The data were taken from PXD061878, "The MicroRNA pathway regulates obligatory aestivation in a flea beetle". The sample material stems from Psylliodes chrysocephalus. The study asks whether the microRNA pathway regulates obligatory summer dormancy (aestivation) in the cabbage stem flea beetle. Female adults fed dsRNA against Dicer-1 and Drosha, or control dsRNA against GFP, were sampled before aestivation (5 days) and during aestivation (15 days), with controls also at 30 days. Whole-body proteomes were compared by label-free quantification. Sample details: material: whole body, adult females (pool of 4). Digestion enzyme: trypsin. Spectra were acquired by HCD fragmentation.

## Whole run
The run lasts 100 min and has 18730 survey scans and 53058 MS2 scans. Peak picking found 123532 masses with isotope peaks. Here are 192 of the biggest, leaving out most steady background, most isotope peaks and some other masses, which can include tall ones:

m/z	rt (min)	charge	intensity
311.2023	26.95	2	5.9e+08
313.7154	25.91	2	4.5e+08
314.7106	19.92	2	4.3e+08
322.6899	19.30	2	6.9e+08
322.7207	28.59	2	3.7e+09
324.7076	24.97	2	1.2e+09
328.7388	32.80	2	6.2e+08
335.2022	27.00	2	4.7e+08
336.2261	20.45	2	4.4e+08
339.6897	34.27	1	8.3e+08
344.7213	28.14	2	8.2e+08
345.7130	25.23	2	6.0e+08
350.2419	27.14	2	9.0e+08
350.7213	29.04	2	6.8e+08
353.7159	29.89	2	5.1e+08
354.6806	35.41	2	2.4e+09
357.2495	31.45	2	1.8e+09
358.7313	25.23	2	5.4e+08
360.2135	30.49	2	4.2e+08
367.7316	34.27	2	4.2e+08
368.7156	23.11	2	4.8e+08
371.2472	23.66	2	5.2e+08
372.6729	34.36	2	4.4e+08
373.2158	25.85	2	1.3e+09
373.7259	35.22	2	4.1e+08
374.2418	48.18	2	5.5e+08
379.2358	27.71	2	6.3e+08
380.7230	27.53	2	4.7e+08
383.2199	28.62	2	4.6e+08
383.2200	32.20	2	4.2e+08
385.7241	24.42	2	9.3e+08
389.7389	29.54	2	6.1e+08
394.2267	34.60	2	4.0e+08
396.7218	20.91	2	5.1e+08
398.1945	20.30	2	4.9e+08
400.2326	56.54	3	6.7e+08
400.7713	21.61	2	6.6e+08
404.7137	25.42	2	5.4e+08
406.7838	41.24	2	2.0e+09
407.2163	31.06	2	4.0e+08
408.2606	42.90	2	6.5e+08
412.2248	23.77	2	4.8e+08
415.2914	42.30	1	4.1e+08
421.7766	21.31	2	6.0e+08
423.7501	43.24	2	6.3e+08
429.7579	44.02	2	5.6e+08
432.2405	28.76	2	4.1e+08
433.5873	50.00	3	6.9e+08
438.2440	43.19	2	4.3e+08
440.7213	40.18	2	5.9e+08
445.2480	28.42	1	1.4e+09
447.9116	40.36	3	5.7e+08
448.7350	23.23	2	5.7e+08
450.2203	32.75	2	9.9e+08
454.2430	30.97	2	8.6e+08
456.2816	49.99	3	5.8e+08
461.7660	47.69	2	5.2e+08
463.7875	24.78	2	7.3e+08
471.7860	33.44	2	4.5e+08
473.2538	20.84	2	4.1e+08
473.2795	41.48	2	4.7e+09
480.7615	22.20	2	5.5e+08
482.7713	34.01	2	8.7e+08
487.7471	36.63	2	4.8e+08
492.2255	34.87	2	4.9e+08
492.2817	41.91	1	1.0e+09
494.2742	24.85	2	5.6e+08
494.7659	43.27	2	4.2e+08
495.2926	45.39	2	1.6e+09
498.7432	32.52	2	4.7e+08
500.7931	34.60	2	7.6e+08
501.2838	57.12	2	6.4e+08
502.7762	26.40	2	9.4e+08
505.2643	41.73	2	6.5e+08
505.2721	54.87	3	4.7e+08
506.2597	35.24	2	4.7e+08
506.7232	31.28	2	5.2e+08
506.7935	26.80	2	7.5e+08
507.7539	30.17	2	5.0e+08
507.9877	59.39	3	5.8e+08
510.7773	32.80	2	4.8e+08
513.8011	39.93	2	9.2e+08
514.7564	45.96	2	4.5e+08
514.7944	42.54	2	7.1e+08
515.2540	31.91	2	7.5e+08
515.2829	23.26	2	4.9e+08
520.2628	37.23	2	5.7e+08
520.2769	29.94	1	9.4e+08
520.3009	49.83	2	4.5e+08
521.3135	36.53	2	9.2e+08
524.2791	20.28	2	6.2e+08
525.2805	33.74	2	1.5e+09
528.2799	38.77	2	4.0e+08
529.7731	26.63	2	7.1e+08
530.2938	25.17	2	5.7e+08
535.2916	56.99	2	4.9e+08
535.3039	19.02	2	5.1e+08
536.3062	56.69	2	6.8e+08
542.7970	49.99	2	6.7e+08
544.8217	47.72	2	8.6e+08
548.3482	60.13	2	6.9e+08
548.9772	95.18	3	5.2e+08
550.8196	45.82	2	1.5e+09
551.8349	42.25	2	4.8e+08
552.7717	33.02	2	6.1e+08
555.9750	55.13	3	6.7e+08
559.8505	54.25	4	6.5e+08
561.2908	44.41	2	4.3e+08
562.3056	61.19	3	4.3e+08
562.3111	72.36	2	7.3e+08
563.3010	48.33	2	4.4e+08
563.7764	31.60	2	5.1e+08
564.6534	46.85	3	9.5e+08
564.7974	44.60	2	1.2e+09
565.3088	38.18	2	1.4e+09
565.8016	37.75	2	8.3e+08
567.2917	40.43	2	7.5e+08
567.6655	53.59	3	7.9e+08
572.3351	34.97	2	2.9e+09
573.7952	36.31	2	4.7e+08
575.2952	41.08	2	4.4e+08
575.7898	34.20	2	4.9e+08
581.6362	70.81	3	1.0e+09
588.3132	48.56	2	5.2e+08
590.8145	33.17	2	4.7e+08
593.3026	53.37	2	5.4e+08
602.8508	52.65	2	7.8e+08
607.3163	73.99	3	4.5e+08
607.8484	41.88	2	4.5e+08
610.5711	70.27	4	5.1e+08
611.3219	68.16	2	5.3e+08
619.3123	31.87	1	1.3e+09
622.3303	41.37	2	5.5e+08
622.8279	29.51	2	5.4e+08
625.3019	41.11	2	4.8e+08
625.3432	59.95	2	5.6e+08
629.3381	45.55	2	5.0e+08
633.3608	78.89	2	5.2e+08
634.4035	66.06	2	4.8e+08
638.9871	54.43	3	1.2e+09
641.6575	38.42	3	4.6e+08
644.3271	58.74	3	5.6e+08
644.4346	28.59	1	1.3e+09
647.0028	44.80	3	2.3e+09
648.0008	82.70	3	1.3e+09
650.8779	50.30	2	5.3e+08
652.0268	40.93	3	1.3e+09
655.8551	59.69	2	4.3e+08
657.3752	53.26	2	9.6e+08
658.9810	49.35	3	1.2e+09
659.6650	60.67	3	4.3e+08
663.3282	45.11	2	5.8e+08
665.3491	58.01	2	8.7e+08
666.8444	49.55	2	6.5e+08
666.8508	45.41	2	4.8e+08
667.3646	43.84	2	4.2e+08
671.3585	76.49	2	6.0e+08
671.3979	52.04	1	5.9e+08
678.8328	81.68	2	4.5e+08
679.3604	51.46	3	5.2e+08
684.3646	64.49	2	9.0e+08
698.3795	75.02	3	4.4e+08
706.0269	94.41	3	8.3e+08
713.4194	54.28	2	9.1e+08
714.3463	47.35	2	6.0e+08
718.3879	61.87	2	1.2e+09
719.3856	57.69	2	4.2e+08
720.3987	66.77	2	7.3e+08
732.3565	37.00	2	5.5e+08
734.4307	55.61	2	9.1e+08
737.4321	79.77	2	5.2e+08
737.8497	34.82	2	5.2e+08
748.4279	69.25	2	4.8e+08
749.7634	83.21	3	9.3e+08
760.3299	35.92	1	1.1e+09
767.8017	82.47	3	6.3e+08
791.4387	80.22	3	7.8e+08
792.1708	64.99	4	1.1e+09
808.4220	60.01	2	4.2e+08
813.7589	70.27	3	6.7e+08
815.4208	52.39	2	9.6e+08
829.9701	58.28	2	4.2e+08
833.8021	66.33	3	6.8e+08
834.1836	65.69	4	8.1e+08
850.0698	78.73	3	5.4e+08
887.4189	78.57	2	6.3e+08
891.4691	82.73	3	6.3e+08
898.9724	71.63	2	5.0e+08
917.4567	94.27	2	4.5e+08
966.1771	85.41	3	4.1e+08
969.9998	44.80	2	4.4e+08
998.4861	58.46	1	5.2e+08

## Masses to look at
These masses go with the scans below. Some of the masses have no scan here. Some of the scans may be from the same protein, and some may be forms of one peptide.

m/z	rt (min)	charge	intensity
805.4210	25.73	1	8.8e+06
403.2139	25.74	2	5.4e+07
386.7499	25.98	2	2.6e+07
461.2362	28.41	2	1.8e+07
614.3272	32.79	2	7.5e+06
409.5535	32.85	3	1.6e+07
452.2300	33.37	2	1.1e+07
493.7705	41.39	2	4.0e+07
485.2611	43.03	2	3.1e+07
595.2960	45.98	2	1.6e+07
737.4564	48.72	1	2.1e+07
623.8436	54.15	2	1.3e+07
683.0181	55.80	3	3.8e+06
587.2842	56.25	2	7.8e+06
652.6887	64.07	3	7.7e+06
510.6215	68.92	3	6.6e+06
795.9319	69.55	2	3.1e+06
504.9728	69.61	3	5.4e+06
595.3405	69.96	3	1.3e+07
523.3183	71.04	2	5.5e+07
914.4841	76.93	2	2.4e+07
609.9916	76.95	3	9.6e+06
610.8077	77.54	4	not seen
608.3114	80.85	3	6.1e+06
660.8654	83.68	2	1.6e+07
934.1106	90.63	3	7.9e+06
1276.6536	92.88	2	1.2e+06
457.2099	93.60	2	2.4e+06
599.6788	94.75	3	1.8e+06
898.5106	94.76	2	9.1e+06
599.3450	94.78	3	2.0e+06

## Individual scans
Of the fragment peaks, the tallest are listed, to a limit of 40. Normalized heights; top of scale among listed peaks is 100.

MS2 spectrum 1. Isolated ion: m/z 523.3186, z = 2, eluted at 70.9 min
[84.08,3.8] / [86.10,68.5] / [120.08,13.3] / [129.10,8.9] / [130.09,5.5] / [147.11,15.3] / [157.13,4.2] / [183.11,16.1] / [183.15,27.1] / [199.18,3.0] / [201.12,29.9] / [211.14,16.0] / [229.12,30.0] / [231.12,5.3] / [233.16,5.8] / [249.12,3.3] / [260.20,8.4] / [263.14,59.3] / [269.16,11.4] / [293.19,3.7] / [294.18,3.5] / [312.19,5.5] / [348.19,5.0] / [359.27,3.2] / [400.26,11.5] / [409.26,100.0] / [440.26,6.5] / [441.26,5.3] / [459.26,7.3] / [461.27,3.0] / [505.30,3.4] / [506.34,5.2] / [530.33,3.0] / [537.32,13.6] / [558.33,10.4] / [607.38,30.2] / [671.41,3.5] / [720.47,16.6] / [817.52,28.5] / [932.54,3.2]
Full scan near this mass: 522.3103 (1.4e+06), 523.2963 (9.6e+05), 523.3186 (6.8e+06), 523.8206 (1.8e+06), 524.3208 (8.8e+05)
Peaks accounted for: 147.11: y1; 260.20: y2; 359.27: y3; 506.34: y4; 607.38: y5; 720.47: y6; 817.52: y7; 409.26: y7++; 932.54: y8; 229.12: b2; 129.10: y1-H2O; 130.09: y1-NH3; 400.26: y7-H2O++; 201.12: a2; 183.15: PL-CO internal; 211.14: PL internal; 249.12: TF internal; 294.18: PLT-H2O internal; 312.19: PLT internal; 348.19: TFV internal; 459.26: PLTF internal; 461.27: LTFV internal; 558.33: PLTFV internal; 671.41: PLTFVL internal; 84.08: Imm-K-NH3; 86.10: Imm-L/I; 120.08: Imm-F
Peptide call: LDPLTFVLK [99%]
From: Cytochrome P450 (PSYICH_LOCUS15436, A0A9P0DF42)

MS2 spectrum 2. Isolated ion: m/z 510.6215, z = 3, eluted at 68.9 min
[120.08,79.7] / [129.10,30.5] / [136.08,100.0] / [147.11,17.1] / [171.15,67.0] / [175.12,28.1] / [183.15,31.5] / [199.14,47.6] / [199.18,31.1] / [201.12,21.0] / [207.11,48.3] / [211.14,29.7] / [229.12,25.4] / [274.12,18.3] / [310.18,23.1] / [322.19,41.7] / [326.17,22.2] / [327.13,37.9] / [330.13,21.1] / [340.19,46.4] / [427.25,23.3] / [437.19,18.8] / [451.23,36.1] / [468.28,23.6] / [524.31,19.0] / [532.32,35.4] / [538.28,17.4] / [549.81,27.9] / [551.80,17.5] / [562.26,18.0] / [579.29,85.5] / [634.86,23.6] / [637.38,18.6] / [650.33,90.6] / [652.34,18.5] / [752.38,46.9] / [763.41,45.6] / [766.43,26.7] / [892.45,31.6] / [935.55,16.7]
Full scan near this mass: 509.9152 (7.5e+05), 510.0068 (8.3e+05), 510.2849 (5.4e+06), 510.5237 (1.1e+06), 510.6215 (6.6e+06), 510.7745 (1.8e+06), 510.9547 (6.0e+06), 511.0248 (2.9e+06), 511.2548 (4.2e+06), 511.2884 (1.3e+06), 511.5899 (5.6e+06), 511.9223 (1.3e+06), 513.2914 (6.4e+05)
Peaks accounted for: 147.11: y1; 310.18: y2; 652.34: y10++; 129.10: y1-H2O; 199.18: a2; 120.08: Imm-F; 136.08: Imm-Y
Peptide call: LLDAFFIRPFYK [90%]
From: E3 ubiquitin-protein ligase (PSYICH_LOCUS8193, A0A9P0CWT4)

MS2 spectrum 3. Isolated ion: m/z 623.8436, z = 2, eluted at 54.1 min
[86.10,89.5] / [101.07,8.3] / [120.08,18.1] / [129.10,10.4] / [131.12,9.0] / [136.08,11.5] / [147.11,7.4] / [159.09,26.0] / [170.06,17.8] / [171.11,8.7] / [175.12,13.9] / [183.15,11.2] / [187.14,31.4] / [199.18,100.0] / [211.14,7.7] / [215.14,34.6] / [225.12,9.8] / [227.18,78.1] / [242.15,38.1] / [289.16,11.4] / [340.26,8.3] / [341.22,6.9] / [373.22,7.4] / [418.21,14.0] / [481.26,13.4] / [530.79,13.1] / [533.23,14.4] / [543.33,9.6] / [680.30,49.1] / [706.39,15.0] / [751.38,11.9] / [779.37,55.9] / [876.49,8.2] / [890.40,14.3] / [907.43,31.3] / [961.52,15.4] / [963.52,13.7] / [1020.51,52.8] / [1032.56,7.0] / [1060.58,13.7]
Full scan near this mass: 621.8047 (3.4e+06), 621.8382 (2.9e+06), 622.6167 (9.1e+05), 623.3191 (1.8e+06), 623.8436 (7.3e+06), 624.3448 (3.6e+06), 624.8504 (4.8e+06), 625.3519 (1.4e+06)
Peaks accounted for: 175.12: y1; 289.16: y2; 418.21: y3; 533.23: y4; 680.30: y5; 779.37: y6; 907.43: y7; 1020.51: y8; 227.18: b2; 340.26: b3; 890.40: y7-NH3; 199.18: a2; 242.15: LQ internal; 341.22: LQV internal; 86.10: Imm-L/I; 101.07: Imm-Q; 120.08: Imm-F
Peptide call: LILQVFDENR [99%]
From: E3 ubiquitin-protein ligase (PSYICH_LOCUS8193, A0A9P0CWT4)
Likely also present: WPSGLYGLPTR, 2+, precursor 623.83. Ions: 373.22: y3; 543.33: y5; 706.39: y6; 876.49: y8; 963.52: y9; 1060.58: y10

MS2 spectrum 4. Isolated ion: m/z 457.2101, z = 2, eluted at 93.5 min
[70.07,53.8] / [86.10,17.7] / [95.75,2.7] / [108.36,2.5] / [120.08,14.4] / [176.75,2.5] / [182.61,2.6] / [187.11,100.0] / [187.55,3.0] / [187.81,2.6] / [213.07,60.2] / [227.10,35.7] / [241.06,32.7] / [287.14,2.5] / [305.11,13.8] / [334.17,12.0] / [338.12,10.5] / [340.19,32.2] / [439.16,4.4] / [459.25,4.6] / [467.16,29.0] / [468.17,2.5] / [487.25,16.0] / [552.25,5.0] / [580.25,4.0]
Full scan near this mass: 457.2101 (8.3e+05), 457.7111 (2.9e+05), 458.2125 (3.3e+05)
Peaks accounted for: no ion series assigned
Peptide call: no reliable match

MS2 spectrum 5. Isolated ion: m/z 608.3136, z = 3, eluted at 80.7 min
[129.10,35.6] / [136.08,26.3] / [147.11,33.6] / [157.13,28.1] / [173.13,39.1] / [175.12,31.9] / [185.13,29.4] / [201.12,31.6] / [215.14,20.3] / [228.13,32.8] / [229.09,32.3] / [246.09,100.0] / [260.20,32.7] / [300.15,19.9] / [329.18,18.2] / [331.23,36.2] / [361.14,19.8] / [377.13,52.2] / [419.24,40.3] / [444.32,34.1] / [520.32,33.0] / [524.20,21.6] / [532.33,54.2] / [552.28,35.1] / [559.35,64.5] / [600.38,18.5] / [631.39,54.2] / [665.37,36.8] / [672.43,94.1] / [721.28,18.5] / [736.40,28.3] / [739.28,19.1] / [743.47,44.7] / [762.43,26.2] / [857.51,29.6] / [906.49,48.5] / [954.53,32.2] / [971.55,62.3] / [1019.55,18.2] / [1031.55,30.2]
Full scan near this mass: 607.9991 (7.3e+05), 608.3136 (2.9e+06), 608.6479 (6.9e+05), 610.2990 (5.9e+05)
Peaks accounted for: 147.11: y1; 260.20: y2; 331.23: y3; 444.32: y4; 559.35: y5; 672.43: y6; 743.47: y7; 857.51: y8; 971.55: y9; 246.09: b2; 377.13: b3; 524.20: b4; 129.10: y1-H2O; 954.53: y9-NH3; 721.28: b6-H2O; 157.13: AL-CO internal; 173.13: SI-CO internal; 185.13: AL internal; 201.12: SI internal; 228.13: IN internal; 229.09: NN internal; 300.15: ALD internal; 329.18: QSI internal
Peptide call: MNMFQSINNALDIALK [99%]
From: 2-oxoisovalerate dehydrogenase subunit beta, mitochondrial (PSYICH_LOCUS10379, A0A9P0GHX0)

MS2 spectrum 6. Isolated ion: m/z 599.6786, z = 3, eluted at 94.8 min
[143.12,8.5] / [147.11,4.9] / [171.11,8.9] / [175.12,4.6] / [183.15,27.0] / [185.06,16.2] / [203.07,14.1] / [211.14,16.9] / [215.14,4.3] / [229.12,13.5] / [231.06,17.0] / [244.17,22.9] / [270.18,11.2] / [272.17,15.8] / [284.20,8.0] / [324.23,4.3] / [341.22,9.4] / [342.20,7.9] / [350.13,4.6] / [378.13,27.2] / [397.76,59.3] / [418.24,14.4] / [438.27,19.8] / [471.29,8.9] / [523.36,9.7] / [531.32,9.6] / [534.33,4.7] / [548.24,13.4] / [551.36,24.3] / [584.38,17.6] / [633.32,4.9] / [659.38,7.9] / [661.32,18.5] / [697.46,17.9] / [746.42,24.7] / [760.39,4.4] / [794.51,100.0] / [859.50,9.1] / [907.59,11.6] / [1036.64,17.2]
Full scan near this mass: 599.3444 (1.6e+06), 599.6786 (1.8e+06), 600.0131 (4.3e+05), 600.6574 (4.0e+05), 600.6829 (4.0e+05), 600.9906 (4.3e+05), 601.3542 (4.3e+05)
Peaks accounted for: 147.11: y1; 244.17: y2; 471.29: y4; 584.38: y5; 697.46: y6; 794.51: y7; 397.76: y7++; 907.59: y8; 1036.64: y9; 231.06: b2; 378.13: b3; 548.24: b5; 661.32: b6; 760.39: b7; 203.07: a2; 350.13: a3; 633.32: a6; 143.12: LG-CO internal; 171.11: LG internal; 183.15: LP-CO internal; 211.14: LP internal; 229.12: VE internal; 270.18: GLV internal; 284.20: LGL internal; 324.23: LPL internal; 341.22: LLN internal; 342.20: LVE internal; 438.27: PLLN internal; 551.36: PLLNL internal
Peptide call: DDFLGLVELPLLNLPK at M+1 [99%]
From: E3 ubiquitin-protein ligase (PSYICH_LOCUS8193, A0A9P0CWT4)

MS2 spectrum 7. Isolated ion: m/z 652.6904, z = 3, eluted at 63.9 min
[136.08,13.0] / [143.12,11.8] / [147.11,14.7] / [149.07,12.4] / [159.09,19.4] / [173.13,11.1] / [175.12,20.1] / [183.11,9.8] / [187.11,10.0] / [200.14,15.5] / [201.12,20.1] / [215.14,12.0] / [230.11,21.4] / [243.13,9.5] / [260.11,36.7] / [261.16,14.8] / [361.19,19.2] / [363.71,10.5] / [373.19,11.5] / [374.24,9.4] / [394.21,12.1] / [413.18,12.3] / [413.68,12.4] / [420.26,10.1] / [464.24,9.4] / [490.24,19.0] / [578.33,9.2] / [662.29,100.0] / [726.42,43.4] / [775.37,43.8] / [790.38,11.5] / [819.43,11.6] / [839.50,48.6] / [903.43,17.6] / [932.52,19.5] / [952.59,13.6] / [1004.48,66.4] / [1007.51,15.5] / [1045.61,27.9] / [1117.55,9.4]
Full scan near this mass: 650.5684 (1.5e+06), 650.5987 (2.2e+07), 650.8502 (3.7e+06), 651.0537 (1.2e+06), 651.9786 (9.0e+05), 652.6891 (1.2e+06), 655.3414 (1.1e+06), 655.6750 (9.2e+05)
Peaks accounted for: 175.12: y1; 361.19: y2; 490.24: y3; 662.29: y5; 775.37: y6; 903.43: y7; 1004.48: y8; 1117.55: y9; 726.42: b7; 363.71: b7++; 839.50: b8; 420.26: b8++; 952.59: b9; 173.13: LS-CO internal; 183.11: LS-H2O internal; 187.11: SV internal; 201.12: LS internal; 215.14: IT internal; 230.11: TQ internal; 159.09: Imm-W
Peptide call: KSPLSVNIITQLGDEWR [99%]
From: Cytochrome P450 (PSYICH_LOCUS15436, A0A9P0DF42)

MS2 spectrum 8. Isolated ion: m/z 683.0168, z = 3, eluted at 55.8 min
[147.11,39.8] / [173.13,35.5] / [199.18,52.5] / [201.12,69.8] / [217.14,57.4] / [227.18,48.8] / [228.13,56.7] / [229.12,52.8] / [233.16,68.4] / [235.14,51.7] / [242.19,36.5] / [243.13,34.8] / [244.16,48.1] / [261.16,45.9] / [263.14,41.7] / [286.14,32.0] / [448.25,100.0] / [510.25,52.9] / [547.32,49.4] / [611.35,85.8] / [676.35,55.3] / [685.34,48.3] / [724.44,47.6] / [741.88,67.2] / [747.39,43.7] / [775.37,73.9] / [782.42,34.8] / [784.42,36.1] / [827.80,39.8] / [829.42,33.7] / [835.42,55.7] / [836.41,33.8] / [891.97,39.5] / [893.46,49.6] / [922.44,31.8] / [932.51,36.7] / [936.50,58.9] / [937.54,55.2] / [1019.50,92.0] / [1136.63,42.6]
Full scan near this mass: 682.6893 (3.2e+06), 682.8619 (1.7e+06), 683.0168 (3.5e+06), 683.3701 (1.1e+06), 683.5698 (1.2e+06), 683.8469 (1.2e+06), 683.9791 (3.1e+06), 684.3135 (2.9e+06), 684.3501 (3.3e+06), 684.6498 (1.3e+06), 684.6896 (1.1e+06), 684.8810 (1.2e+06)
Peaks accounted for: 147.11: y1; 1136.63: y10; 747.39: y13++; 228.13: b2
Peptide call: LNYYIEDIDDHSPIIVK [55%]
From: Cadherin domain-containing protein (PSYICH_LOCUS10272, A0A9P0D4C4), if the peptide is right

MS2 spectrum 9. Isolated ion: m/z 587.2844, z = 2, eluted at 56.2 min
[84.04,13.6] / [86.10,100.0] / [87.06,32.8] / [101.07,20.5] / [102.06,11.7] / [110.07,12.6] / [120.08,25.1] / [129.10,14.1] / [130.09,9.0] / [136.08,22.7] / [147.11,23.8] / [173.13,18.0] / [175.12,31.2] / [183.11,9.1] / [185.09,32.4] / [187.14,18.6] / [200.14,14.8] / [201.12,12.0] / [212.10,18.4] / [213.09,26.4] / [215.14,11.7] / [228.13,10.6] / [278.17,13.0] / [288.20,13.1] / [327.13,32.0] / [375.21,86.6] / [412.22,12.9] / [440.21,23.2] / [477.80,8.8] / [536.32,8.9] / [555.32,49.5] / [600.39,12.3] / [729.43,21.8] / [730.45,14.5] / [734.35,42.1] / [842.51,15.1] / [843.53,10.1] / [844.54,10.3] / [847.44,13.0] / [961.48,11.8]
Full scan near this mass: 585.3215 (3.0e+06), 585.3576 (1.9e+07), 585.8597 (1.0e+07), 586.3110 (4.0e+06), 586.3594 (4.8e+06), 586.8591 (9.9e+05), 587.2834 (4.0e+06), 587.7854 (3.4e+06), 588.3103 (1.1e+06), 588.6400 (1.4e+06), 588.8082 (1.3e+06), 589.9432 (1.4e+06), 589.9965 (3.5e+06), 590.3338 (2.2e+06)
Peaks accounted for: 147.11: y1; 375.21: y3; 734.35: y6; 847.44: y7; 961.48: y8; 213.09: b2; 327.13: b3; 440.21: b4; 129.10: y1-H2O; 130.09: y1-NH3; 185.09: a2; 412.22: a4; 200.14: NL-CO internal; 212.10: PN internal; 228.13: NL internal; 86.10: Imm-L/I; 87.06: Imm-N; 120.08: Imm-F
Peptide call: DPNLFPDPMK [99%]
From: Cytochrome P450 (PSYICH_LOCUS15436, A0A9P0DF42)

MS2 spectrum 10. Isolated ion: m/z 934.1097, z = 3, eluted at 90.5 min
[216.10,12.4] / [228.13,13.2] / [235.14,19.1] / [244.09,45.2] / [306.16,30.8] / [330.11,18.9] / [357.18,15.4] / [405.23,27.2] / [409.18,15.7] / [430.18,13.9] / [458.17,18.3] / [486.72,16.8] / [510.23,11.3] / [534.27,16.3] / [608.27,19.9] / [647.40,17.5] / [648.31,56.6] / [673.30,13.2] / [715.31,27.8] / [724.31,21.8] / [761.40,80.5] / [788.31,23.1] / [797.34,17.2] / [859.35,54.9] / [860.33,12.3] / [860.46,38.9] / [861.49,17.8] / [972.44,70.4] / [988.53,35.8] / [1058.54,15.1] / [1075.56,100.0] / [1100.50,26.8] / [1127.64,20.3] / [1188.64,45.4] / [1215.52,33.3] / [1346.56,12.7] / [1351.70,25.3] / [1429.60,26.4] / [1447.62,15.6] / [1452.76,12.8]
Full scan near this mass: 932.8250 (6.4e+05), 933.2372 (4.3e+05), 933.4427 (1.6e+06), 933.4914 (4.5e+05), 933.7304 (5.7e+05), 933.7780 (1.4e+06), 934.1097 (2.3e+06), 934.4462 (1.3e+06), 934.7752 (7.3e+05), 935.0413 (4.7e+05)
Peaks accounted for: 306.16: y2; 405.23: y3; 534.27: y4; 648.31: y5; 761.40: y6; 860.46: y7; 988.53: y8; 1075.56: y9; 1188.64: y10; 1351.70: y11; 1452.76: y12; 409.18: b4; 510.23: b5; 673.30: b6; 788.31: b7; 859.35: b8; 430.18: b8++; 972.44: b9; 486.72: b9++; 1100.50: b10; 1215.52: b11; 608.27: b11++; 1346.56: b12; 1447.62: b13; 724.31: b13++; 1058.54: y9-NH3; 1429.60: b13-H2O; 715.31: b13-H2O++; 797.34: b14-NH3++; 216.10: SQ internal; 228.13: QV internal; 244.09: QD internal; 357.18: IQD internal
Peptide call: HGDVTYDAIQDMTYLSQVLNEVMR at M+2 [99%]
From: Cytochrome P450 (PSYICH_LOCUS15436, A0A9P0DF42)

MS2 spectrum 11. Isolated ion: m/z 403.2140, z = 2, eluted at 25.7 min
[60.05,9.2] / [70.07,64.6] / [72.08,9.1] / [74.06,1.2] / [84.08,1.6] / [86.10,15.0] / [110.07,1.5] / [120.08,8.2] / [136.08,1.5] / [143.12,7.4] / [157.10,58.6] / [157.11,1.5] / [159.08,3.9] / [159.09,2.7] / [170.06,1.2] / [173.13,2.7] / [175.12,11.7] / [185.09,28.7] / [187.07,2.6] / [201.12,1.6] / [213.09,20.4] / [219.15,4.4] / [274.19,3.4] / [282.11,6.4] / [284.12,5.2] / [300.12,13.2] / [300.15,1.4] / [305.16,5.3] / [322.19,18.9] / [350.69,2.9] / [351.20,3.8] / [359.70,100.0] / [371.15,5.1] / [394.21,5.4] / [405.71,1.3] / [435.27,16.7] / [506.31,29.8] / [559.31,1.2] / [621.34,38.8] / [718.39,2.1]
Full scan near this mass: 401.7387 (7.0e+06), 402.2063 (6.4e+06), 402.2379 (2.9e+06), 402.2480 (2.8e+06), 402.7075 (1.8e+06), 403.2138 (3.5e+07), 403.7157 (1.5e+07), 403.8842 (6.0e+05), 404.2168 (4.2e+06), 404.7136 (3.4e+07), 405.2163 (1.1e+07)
Peaks accounted for: 175.12: y1; 322.19: y2; 435.27: y3; 506.31: y4; 621.34: y5; 718.39: y6; 359.70: y6++; 185.09: b2; 300.12: b3; 371.15: b4; 157.11: y1-H2O; 305.16: y2-NH3; 350.69: y6-H2O++; 282.11: b3-H2O; 60.05: a1; 157.10: a2; 394.21: prec-H2O++; 159.08: DA-CO internal; 187.07: DA internal; 213.09: PD internal; 284.12: PDA internal; 300.15: DAI internal; 70.07: Imm-P; 86.10: Imm-L/I; 120.08: Imm-F
Peptide call: SPDAIFR [99%]
From: Cytochrome P450 (PSYICH_LOCUS15436, A0A9P0DF42)

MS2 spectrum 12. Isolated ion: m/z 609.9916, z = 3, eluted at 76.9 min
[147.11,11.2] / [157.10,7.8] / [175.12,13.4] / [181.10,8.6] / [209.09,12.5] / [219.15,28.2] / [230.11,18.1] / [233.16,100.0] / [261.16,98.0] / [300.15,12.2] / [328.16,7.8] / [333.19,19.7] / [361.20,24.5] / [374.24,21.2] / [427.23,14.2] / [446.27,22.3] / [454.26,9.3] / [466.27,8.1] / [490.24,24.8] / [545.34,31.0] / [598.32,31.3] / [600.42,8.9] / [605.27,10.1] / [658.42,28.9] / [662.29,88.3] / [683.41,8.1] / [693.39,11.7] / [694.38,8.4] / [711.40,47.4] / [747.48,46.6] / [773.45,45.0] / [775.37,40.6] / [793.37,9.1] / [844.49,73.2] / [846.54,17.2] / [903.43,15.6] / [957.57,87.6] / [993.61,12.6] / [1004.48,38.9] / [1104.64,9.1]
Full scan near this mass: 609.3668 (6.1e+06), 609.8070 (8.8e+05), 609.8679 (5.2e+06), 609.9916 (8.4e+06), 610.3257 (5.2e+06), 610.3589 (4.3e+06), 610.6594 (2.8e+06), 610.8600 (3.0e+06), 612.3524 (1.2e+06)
Compared with scan 7, this peptide measures about 128.10 Da lighter. Shared peaks include that scan's y1, y2, y3, y5, y6, y7 and y8. Moved by the same mass: scan 7's b7 to 598.32 (b6 here), b8 to 711.40 (b7 here).
Peaks accounted for: 175.12: y1; 361.20: y2; 490.24: y3; 605.27: y4; 662.29: y5; 775.37: y6; 903.43: y7; 1004.48: y8; 598.32: b6; 711.40: b7; 466.27: b5-H2O; 693.39: b7-H2O; 694.38: b7-NH3; 157.10: a2; 683.41: a7
Peptide call: SPLSVNIITQLGDEWR [99%]
From: Cytochrome P450 (PSYICH_LOCUS15436, A0A9P0DF42)
Likely also present: LFLADIVLGTR, 2+, precursor 609.37. Ions: 261.16: b2; 333.19: y3; 374.24: b3; 446.27: y4; 545.34: y5; 658.42: y6; 773.45: y7; 844.49: y8; 957.57: y9; 1104.64: y10

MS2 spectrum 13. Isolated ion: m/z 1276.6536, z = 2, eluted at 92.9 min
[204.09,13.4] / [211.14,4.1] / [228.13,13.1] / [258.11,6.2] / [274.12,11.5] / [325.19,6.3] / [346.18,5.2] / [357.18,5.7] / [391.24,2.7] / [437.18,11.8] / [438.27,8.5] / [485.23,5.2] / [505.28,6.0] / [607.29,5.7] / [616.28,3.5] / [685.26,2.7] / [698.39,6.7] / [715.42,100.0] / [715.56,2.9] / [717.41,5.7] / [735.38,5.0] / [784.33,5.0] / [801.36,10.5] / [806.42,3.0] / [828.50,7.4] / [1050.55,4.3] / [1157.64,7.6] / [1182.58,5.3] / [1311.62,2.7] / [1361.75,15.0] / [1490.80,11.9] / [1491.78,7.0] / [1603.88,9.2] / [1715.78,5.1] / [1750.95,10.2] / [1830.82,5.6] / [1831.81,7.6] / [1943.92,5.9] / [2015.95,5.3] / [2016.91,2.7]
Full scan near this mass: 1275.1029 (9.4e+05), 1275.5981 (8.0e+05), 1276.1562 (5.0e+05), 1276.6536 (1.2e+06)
Peaks accounted for: 391.24: y3; 505.28: y4; 715.42: y6; 828.50: y7; 1157.64: y10; 1361.75: y12; 1490.80: y13; 1603.88: y14; 1750.95: y15; 228.13: b2; 357.18: b3; 485.23: b4; 616.28: b5; 801.36: b7; 698.39: y6-NH3; 784.33: b7-NH3; 211.14: IP internal; 258.11: QE internal; 325.19: PLN internal; 438.27: IPLN internal
Peptide call: VQEQMNAFLEGFSELIPLNLMK at M+1 [99%]
From: E3 ubiquitin-protein ligase (PSYICH_LOCUS8193, A0A9P0CWT4)

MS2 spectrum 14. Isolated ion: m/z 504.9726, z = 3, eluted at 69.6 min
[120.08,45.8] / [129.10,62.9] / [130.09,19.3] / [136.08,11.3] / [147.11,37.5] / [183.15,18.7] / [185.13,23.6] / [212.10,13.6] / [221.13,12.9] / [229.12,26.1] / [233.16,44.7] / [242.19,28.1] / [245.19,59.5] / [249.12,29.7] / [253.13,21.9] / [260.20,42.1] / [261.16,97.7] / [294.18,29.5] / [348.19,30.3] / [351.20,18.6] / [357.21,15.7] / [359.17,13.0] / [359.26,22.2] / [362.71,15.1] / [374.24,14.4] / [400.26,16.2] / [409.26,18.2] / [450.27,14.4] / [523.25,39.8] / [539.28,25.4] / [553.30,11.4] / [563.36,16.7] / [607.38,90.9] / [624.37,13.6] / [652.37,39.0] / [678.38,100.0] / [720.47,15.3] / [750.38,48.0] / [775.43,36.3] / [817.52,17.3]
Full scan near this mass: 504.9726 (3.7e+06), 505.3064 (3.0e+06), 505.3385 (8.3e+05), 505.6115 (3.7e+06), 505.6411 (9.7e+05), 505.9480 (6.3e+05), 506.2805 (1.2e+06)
Compared with scan 1, the neutral mass is about 467.27 Da heavier. Shared peaks include scan 1's y1, y2, y3, y5, y6, y7 and y7++.
Peaks accounted for: 147.11: y1; 260.20: y2; 359.26: y3; 607.38: y5; 720.47: y6; 817.52: y7; 409.26: y7++; 129.10: y1-H2O; 130.09: y1-NH3; 242.19: y2-H2O; 400.26: y7-H2O++; 450.27: b4-H2O; 563.36: b5-H2O; 678.38: b6-H2O; 775.43: b7-H2O; 348.19: TFV internal; 357.21: KLD internal; 120.08: Imm-F
Peptide call: EPLKLDPLTFVLK [98%]
From: Cytochrome P450 (PSYICH_LOCUS15436, A0A9P0DF42)

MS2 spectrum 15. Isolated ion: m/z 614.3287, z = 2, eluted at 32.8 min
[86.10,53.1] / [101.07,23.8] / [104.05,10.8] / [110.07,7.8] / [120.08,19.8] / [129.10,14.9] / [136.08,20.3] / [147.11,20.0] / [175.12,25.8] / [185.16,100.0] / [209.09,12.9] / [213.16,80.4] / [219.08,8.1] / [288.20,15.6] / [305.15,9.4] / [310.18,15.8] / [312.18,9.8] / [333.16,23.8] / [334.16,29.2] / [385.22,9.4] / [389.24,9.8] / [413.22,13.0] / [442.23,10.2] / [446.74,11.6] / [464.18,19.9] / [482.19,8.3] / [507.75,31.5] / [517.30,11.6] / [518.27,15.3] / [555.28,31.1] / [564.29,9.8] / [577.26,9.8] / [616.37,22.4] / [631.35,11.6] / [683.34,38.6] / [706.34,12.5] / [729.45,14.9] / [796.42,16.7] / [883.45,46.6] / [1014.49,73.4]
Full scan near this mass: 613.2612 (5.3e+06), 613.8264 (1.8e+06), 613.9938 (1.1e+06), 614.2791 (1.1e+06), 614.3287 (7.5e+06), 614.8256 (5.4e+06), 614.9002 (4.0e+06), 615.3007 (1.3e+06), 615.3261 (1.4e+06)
Peaks accounted for: 175.12: y1; 312.18: y2; 555.28: y4; 683.34: y5; 796.42: y6; 883.45: y7; 442.23: y7++; 1014.49: y8; 507.75: y8++; 564.29: y9++; 213.16: b2; 413.22: b4-H2O; 185.16: a2; 219.08: MS internal; 86.10: Imm-L/I; 101.07: Imm-Q; 104.05: Imm-M; 110.07: Imm-H
Peptide call: VIMSIQGWHR at M+1 [99%]
From: Cytochrome P450 (PSYICH_LOCUS15436, A0A9P0DF42)

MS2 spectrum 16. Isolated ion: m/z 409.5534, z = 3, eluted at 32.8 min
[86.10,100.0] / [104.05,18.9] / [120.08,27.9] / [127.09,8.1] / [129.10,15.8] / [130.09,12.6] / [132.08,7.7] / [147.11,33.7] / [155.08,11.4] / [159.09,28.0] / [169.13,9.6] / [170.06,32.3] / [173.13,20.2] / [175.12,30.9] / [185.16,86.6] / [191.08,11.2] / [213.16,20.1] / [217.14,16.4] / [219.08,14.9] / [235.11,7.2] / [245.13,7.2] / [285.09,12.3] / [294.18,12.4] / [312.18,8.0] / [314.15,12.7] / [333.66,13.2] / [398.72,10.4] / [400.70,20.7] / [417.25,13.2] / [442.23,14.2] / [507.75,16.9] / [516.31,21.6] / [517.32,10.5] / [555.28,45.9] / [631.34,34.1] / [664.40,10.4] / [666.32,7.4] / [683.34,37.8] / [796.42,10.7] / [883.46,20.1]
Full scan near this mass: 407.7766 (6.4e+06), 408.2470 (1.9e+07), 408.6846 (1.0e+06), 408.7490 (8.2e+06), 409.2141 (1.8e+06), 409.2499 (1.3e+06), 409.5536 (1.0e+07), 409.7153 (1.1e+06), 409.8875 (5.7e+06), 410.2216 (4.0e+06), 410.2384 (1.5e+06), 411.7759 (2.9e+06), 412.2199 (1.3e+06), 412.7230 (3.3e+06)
Peaks accounted for: 175.12: y1; 312.18: y2; 555.28: y4; 683.34: y5; 796.42: y6; 398.72: y6++; 883.46: y7; 442.23: y7++; 507.75: y8++; 213.16: b2; 666.32: y5-NH3; 333.66: y5-NH3++; 185.16: a2; 191.08: MS-CO internal; 217.14: IM-CO internal; 219.08: MS internal; 245.13: IM internal; 86.10: Imm-L/I; 104.05: Imm-M; 159.09: Imm-W
Peptide call: VIMSIQGWHR [99%]
From: Cytochrome P450 (PSYICH_LOCUS15436, A0A9P0DF42)

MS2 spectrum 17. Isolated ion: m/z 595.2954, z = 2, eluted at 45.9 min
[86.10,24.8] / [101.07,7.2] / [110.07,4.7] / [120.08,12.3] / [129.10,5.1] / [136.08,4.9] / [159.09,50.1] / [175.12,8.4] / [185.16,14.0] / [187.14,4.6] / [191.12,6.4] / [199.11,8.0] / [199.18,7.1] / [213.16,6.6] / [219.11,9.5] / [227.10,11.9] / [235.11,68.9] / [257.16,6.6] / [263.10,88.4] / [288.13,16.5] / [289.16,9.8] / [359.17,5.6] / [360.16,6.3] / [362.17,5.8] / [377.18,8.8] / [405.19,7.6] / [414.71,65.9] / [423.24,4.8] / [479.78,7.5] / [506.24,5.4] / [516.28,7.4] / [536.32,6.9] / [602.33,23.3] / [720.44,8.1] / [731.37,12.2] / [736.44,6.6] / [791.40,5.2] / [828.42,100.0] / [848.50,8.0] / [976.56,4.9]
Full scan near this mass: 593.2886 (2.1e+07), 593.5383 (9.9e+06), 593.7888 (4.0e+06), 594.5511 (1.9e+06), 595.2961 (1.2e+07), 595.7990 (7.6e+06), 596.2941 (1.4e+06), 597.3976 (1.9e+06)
Peaks accounted for: 175.12: y1; 289.16: y2; 602.33: y5; 731.37: y6; 828.42: y7; 414.71: y7++; 263.10: b2; 362.17: b3; 235.11: a2; 199.11: PE-CO internal; 227.10: PE internal; 86.10: Imm-L/I; 120.08: Imm-F
Peptide call: DFVPEALENR [99%]
From: Cytochrome P450 (PSYICH_LOCUS15436, A0A9P0DF42)

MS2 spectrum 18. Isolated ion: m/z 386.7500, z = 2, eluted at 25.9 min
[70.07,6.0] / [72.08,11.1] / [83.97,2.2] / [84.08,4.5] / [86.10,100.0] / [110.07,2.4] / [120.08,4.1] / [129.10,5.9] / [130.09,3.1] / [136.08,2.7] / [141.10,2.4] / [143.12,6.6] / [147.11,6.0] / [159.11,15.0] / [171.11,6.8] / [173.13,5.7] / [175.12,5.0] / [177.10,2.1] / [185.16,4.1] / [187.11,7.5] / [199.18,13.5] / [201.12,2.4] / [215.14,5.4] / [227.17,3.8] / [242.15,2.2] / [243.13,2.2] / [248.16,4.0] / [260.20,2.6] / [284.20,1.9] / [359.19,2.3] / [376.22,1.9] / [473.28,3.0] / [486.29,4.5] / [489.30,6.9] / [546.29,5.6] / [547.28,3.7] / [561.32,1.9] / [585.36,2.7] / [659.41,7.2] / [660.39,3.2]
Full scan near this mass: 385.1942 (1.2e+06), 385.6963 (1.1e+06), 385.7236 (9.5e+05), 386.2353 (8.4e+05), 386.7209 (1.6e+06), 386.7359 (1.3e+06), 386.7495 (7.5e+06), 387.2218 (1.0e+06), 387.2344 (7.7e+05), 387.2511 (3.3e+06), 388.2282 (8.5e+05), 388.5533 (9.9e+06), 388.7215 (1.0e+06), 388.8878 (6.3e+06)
Peaks accounted for: 147.11: y1; 248.16: y2; 376.22: y3; 489.30: y4; 659.41: y6; 171.11: b2; 284.20: b3; 129.10: y1-H2O; 130.09: y1-NH3; 359.19: y3-NH3; 585.36: y5-NH3; 143.12: a2; 199.18: IL-CO internal; 227.17: IL internal; 242.15: LQ internal; 84.08: Imm-K-NH3; 86.10: Imm-L/I
Peptide call: LGILQTK [99%]
From: Cytochrome P450 (PSYICH_LOCUS15436, A0A9P0DF42)

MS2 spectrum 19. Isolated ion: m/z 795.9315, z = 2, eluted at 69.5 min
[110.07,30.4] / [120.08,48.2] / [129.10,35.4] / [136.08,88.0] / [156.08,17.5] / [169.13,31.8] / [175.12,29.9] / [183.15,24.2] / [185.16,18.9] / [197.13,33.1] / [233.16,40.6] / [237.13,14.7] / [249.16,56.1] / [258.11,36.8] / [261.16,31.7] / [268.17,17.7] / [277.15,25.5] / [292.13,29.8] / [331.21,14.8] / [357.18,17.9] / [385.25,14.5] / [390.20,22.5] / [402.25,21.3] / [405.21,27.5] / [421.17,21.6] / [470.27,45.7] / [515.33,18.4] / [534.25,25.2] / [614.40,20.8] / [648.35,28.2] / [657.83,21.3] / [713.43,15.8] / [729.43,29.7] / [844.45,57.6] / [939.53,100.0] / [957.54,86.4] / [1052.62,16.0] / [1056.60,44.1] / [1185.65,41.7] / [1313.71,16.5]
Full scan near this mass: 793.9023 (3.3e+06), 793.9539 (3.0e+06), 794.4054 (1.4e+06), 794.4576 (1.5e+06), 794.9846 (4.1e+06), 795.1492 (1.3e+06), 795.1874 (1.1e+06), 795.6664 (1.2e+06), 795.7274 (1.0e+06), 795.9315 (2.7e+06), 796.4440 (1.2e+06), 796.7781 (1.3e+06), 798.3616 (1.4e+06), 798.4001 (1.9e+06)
Peaks accounted for: 175.12: y1; 331.21: y3; 402.25: y4; 515.33: y5; 614.40: y6; 729.43: y7; 844.45: y8; 957.54: y9; 1056.60: y10; 1185.65: y11; 1313.71: y12; 277.15: b2; 405.21: b3; 534.25: b4; 939.53: y9-H2O; 470.27: y9-H2O++; 648.35: y12-H2O++; 249.16: a2; 258.11: QE internal; 292.13: YQ internal; 357.18: QEV internal; 421.17: YQE internal; 136.08: Imm-Y
Peptide call: IYQEVIDDVIAGVR at M+1 [99%]
From: Transcription initiation factor IIA subunit 1 (PSYICH_LOCUS15167, A0A9P0DCG0)

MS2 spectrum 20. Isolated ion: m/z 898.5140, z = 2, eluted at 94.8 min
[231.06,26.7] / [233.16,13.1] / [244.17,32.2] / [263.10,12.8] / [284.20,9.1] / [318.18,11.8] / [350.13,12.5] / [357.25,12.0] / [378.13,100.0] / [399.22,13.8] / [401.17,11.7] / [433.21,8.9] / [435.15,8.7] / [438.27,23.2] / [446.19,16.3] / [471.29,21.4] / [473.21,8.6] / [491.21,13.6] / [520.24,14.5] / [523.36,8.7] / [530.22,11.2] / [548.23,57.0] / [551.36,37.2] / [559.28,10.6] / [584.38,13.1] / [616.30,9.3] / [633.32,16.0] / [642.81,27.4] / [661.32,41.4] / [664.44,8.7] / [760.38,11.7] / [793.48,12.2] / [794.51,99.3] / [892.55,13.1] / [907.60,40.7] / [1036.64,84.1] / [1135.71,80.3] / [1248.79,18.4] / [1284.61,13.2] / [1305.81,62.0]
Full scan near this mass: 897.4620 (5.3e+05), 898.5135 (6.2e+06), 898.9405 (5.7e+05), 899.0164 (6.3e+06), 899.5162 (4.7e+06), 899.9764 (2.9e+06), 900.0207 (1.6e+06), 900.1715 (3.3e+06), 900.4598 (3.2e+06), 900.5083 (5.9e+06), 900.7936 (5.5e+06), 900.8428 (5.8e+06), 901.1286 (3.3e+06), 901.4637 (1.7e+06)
Peaks accounted for: 244.17: y2; 357.25: y3; 471.29: y4; 584.38: y5; 794.51: y7; 907.60: y8; 1036.64: y9; 1135.71: y10; 1248.79: y11; 1305.81: y12; 231.06: b2; 378.13: b3; 491.21: b4; 548.23: b5; 661.32: b6; 760.38: b7; 473.21: b4-H2O; 530.22: b5-H2O; 350.13: a3; 520.24: a5; 633.32: a6; 263.10: DF internal; 284.20: LGL internal; 318.18: FLG internal; 399.22: GLVE internal; 433.21: DFLG internal; 438.27: PLLN internal; 551.36: PLLNL internal
Peptide call: DDFLGLVELPLLNLPK [99%]
From: E3 ubiquitin-protein ligase (PSYICH_LOCUS8193, A0A9P0CWT4)

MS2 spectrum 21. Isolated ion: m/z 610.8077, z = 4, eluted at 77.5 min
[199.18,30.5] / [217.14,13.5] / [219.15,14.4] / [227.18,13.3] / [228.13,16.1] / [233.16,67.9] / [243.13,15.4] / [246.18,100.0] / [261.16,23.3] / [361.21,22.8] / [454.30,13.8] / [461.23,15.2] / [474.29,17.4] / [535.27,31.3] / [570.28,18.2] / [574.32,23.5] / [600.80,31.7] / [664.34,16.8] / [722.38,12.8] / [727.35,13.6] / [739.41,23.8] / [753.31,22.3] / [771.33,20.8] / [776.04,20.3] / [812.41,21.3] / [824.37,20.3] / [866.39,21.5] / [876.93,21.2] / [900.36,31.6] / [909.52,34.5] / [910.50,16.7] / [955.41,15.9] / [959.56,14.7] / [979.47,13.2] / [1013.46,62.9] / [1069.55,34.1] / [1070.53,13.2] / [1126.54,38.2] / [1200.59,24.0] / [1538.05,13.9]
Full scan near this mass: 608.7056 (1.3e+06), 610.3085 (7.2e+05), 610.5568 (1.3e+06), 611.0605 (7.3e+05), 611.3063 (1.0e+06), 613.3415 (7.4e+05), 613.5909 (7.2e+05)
Peaks accounted for: 246.18: y2; 361.21: y3; 474.29: y4; 739.41: y6; 909.52: y8; 1069.55: y9; 535.27: y9++; 1200.59: y10; 600.80: y10++; 776.04: y19+++; 261.16: b2; 771.33: b6; 1013.46: b8; 1126.54: b9; 722.38: y6-NH3; 233.16: a2; 199.18: LL-CO internal; 227.18: LL internal; 243.13: EL internal
Peptide call: IFDEHELELLMC[Carbamidomethyl]GIQHIDVK at M+1 [99%]
From: E3 ubiquitin-protein ligase (PSYICH_LOCUS8193, A0A9P0CWT4)

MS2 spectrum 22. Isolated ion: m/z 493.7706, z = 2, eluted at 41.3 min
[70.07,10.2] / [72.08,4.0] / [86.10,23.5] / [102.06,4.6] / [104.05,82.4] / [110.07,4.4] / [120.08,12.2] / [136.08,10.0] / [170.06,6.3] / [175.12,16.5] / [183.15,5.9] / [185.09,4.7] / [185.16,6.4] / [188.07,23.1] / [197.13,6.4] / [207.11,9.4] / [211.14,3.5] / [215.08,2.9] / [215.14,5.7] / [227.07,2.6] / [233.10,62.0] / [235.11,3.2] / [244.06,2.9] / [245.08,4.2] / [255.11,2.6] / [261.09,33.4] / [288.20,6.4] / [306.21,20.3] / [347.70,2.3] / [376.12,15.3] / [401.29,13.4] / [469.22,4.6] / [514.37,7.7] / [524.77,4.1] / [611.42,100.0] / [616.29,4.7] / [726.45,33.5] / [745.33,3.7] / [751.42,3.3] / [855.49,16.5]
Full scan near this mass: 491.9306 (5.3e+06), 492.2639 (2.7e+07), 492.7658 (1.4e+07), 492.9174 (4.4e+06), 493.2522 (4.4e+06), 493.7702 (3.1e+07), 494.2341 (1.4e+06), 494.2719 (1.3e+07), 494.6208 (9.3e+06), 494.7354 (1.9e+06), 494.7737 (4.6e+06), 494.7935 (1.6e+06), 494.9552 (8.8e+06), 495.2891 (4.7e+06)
Peaks accounted for: 175.12: y1; 288.20: y2; 401.29: y3; 514.37: y4; 611.42: y5; 306.21: y5++; 726.45: y6; 855.49: y7; 261.09: b2; 376.12: b3; 233.10: a2; 183.15: PI-CO internal; 211.14: PI internal; 227.07: ED-H2O internal; 245.08: ED internal; 70.07: Imm-P; 86.10: Imm-L/I; 102.06: Imm-E; 104.05: Imm-M
Peptide call: MEDPILLR [99%]
From: Cytochrome P450 (PSYICH_LOCUS15436, A0A9P0DF42)

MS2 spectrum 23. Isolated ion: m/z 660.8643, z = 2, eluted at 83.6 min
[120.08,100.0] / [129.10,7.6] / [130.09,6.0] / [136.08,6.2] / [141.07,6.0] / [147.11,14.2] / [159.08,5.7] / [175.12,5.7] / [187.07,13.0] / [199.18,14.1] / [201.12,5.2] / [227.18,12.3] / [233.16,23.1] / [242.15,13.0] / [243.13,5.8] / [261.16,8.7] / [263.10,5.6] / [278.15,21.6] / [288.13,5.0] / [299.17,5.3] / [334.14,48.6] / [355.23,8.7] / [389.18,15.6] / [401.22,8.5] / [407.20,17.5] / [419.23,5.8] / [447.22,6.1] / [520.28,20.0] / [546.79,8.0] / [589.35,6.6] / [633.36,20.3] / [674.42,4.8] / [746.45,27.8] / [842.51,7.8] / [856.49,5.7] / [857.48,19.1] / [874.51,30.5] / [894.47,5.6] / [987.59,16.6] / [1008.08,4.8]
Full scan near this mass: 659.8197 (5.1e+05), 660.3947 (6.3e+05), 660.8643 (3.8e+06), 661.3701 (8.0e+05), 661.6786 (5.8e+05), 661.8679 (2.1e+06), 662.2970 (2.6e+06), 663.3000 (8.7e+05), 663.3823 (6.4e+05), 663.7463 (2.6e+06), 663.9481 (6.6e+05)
Peaks accounted for: 147.11: y1; 278.15: y2; 407.20: y3; 520.28: y4; 633.36: y5; 746.45: y6; 874.51: y7; 987.59: y8; 187.07: b2; 334.14: b3; 447.22: b4; 129.10: y1-H2O; 130.09: y1-NH3; 856.49: y7-H2O; 857.48: y7-NH3; 159.08: a2; 419.23: a4; 199.18: LL-CO internal; 227.18: LL internal; 233.16: FL-CO internal; 242.15: LQ internal; 243.13: IE internal; 261.16: FL internal; 263.10: DF internal; 355.23: LQL internal; 120.08: Imm-F
Peptide call: ADFLQLLIEMK [99%]
From: Cytochrome P450 (PSYICH_LOCUS15436, A0A9P0DF42)

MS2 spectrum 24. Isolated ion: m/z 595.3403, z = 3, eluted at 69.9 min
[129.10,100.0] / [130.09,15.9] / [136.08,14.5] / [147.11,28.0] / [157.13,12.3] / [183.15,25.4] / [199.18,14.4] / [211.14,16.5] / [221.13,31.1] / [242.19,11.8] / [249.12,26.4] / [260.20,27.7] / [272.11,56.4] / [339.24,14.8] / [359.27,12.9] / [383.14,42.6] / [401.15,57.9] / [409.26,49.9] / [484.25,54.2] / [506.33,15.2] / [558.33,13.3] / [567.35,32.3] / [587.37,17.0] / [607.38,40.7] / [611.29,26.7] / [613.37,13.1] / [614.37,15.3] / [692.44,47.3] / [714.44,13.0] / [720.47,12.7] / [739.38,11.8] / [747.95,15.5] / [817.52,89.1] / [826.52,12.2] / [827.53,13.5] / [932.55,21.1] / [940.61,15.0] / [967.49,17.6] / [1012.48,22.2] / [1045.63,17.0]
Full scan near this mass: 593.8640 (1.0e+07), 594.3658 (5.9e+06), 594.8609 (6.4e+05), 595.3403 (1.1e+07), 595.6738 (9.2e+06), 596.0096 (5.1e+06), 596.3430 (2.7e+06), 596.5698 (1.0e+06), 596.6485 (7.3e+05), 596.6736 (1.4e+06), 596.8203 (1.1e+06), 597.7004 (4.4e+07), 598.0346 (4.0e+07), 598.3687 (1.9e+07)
Against scan 14, the neutral mass is about 271.10 Da heavier. Shared peaks include that scan's y1, y2, y3, y5, y6, y7 and y7++.
Peaks accounted for: 147.11: y1; 260.20: y2; 359.27: y3; 506.33: y4; 607.38: y5; 720.47: y6; 817.52: y7; 409.26: y7++; 932.55: y8; 1045.63: y9; 587.37: y10++; 692.44: y12++; 272.11: b2; 401.15: b3; 611.29: b5; 739.38: b6; 967.49: b8; 484.25: b8++; 129.10: y1-H2O; 130.09: y1-NH3; 242.19: y2-H2O; 747.95: y13-H2O++; 383.14: b3-H2O; 183.15: PL-CO internal; 211.14: PL internal; 221.13: TF-CO internal; 249.12: TF internal; 339.24: PLK internal; 558.33: PLTFV internal; 567.35: PLKLD internal
Peptide call: C[Pyro-carbamidomethyl]KEPLKLDPLTFVLK [75%]
From: Cytochrome P450 (PSYICH_LOCUS15436, A0A9P0DF42), if the peptide is right

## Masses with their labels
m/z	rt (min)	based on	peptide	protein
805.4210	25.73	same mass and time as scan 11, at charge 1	SPDAIFR	Cytochrome P450 (A0A9P0DF42)
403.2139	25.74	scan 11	SPDAIFR	Cytochrome P450 (A0A9P0DF42)
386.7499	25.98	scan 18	LGILQTK	Cytochrome P450 (A0A9P0DF42)
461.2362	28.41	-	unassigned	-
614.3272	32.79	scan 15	VIMSIQGWHR at M+1	Cytochrome P450 (A0A9P0DF42)
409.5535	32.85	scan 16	VIMSIQGWHR	Cytochrome P450 (A0A9P0DF42)
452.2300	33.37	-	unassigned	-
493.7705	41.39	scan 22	MEDPILLR	Cytochrome P450 (A0A9P0DF42)
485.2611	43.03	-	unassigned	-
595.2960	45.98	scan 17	DFVPEALENR	Cytochrome P450 (A0A9P0DF42)
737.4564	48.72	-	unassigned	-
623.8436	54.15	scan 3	LILQVFDENR	E3 ubiquitin-protein ligase (A0A9P0CWT4)
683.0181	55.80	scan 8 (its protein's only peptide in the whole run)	LNYYIEDIDDHSPIIVK (uncertain)	Cadherin domain-containing protein (A0A9P0D4C4), if the peptide is right (rests on one peptide)
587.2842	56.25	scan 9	DPNLFPDPMK	Cytochrome P450 (A0A9P0DF42)
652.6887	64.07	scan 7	KSPLSVNIITQLGDEWR	Cytochrome P450 (A0A9P0DF42)
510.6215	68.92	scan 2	LLDAFFIRPFYK	E3 ubiquitin-protein ligase (A0A9P0CWT4)
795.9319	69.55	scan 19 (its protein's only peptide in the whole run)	IYQEVIDDVIAGVR at M+1	Transcription initiation factor IIA subunit 1 (A0A9P0DCG0) (rests on one peptide)
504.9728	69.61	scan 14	EPLKLDPLTFVLK	Cytochrome P450 (A0A9P0DF42)
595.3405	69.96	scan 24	C[Pyro-carbamidomethyl]KEPLKLDPLTFVLK (uncertain)	Cytochrome P450 (A0A9P0DF42), if the peptide is right
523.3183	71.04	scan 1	LDPLTFVLK	Cytochrome P450 (A0A9P0DF42)
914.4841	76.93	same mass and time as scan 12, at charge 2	SPLSVNIITQLGDEWR	Cytochrome P450 (A0A9P0DF42)
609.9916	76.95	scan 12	SPLSVNIITQLGDEWR	Cytochrome P450 (A0A9P0DF42)
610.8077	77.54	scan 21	IFDEHELELLMC[Carbamidomethyl]GIQHIDVK at M+1	E3 ubiquitin-protein ligase (A0A9P0CWT4)
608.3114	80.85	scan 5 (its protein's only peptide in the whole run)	MNMFQSINNALDIALK	2-oxoisovalerate dehydrogenase subunit beta, mitochondrial (A0A9P0GHX0) (rests on one peptide)
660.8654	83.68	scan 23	ADFLQLLIEMK	Cytochrome P450 (A0A9P0DF42)
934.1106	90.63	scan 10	HGDVTYDAIQDMTYLSQVLNEVMR at M+2	Cytochrome P450 (A0A9P0DF42)
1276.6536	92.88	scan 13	VQEQMNAFLEGFSELIPLNLMK at M+1	E3 ubiquitin-protein ligase (A0A9P0CWT4)
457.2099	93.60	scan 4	unassigned	-
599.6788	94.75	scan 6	DDFLGLVELPLLNLPK at M+1	E3 ubiquitin-protein ligase (A0A9P0CWT4)
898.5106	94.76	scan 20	DDFLGLVELPLLNLPK	E3 ubiquitin-protein ligase (A0A9P0CWT4)
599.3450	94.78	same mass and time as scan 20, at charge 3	DDFLGLVELPLLNLPK	E3 ubiquitin-protein ligase (A0A9P0CWT4)

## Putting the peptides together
- Scans 1, 7, 9, 10, 11, 12, 14, 15, 16, 17, 18, 22 and 23: 12 peptides of Cytochrome P450 (PSYICH_LOCUS15436, A0A9P0DF42). These scans cover residues 118-134, 206-212, 258-267, 275-285, 343-366, 397-416, 447-453 and 473-493 of its 498 residues. Scan 24 may belong here too.
- Scans 2, 3, 6, 13, 20 and 21: 5 peptides of E3 ubiquitin-protein ligase (PSYICH_LOCUS8193, A0A9P0CWT4). These scans cover residues 93-102, 106-121, 636-647 and 730-771 of its 885 residues.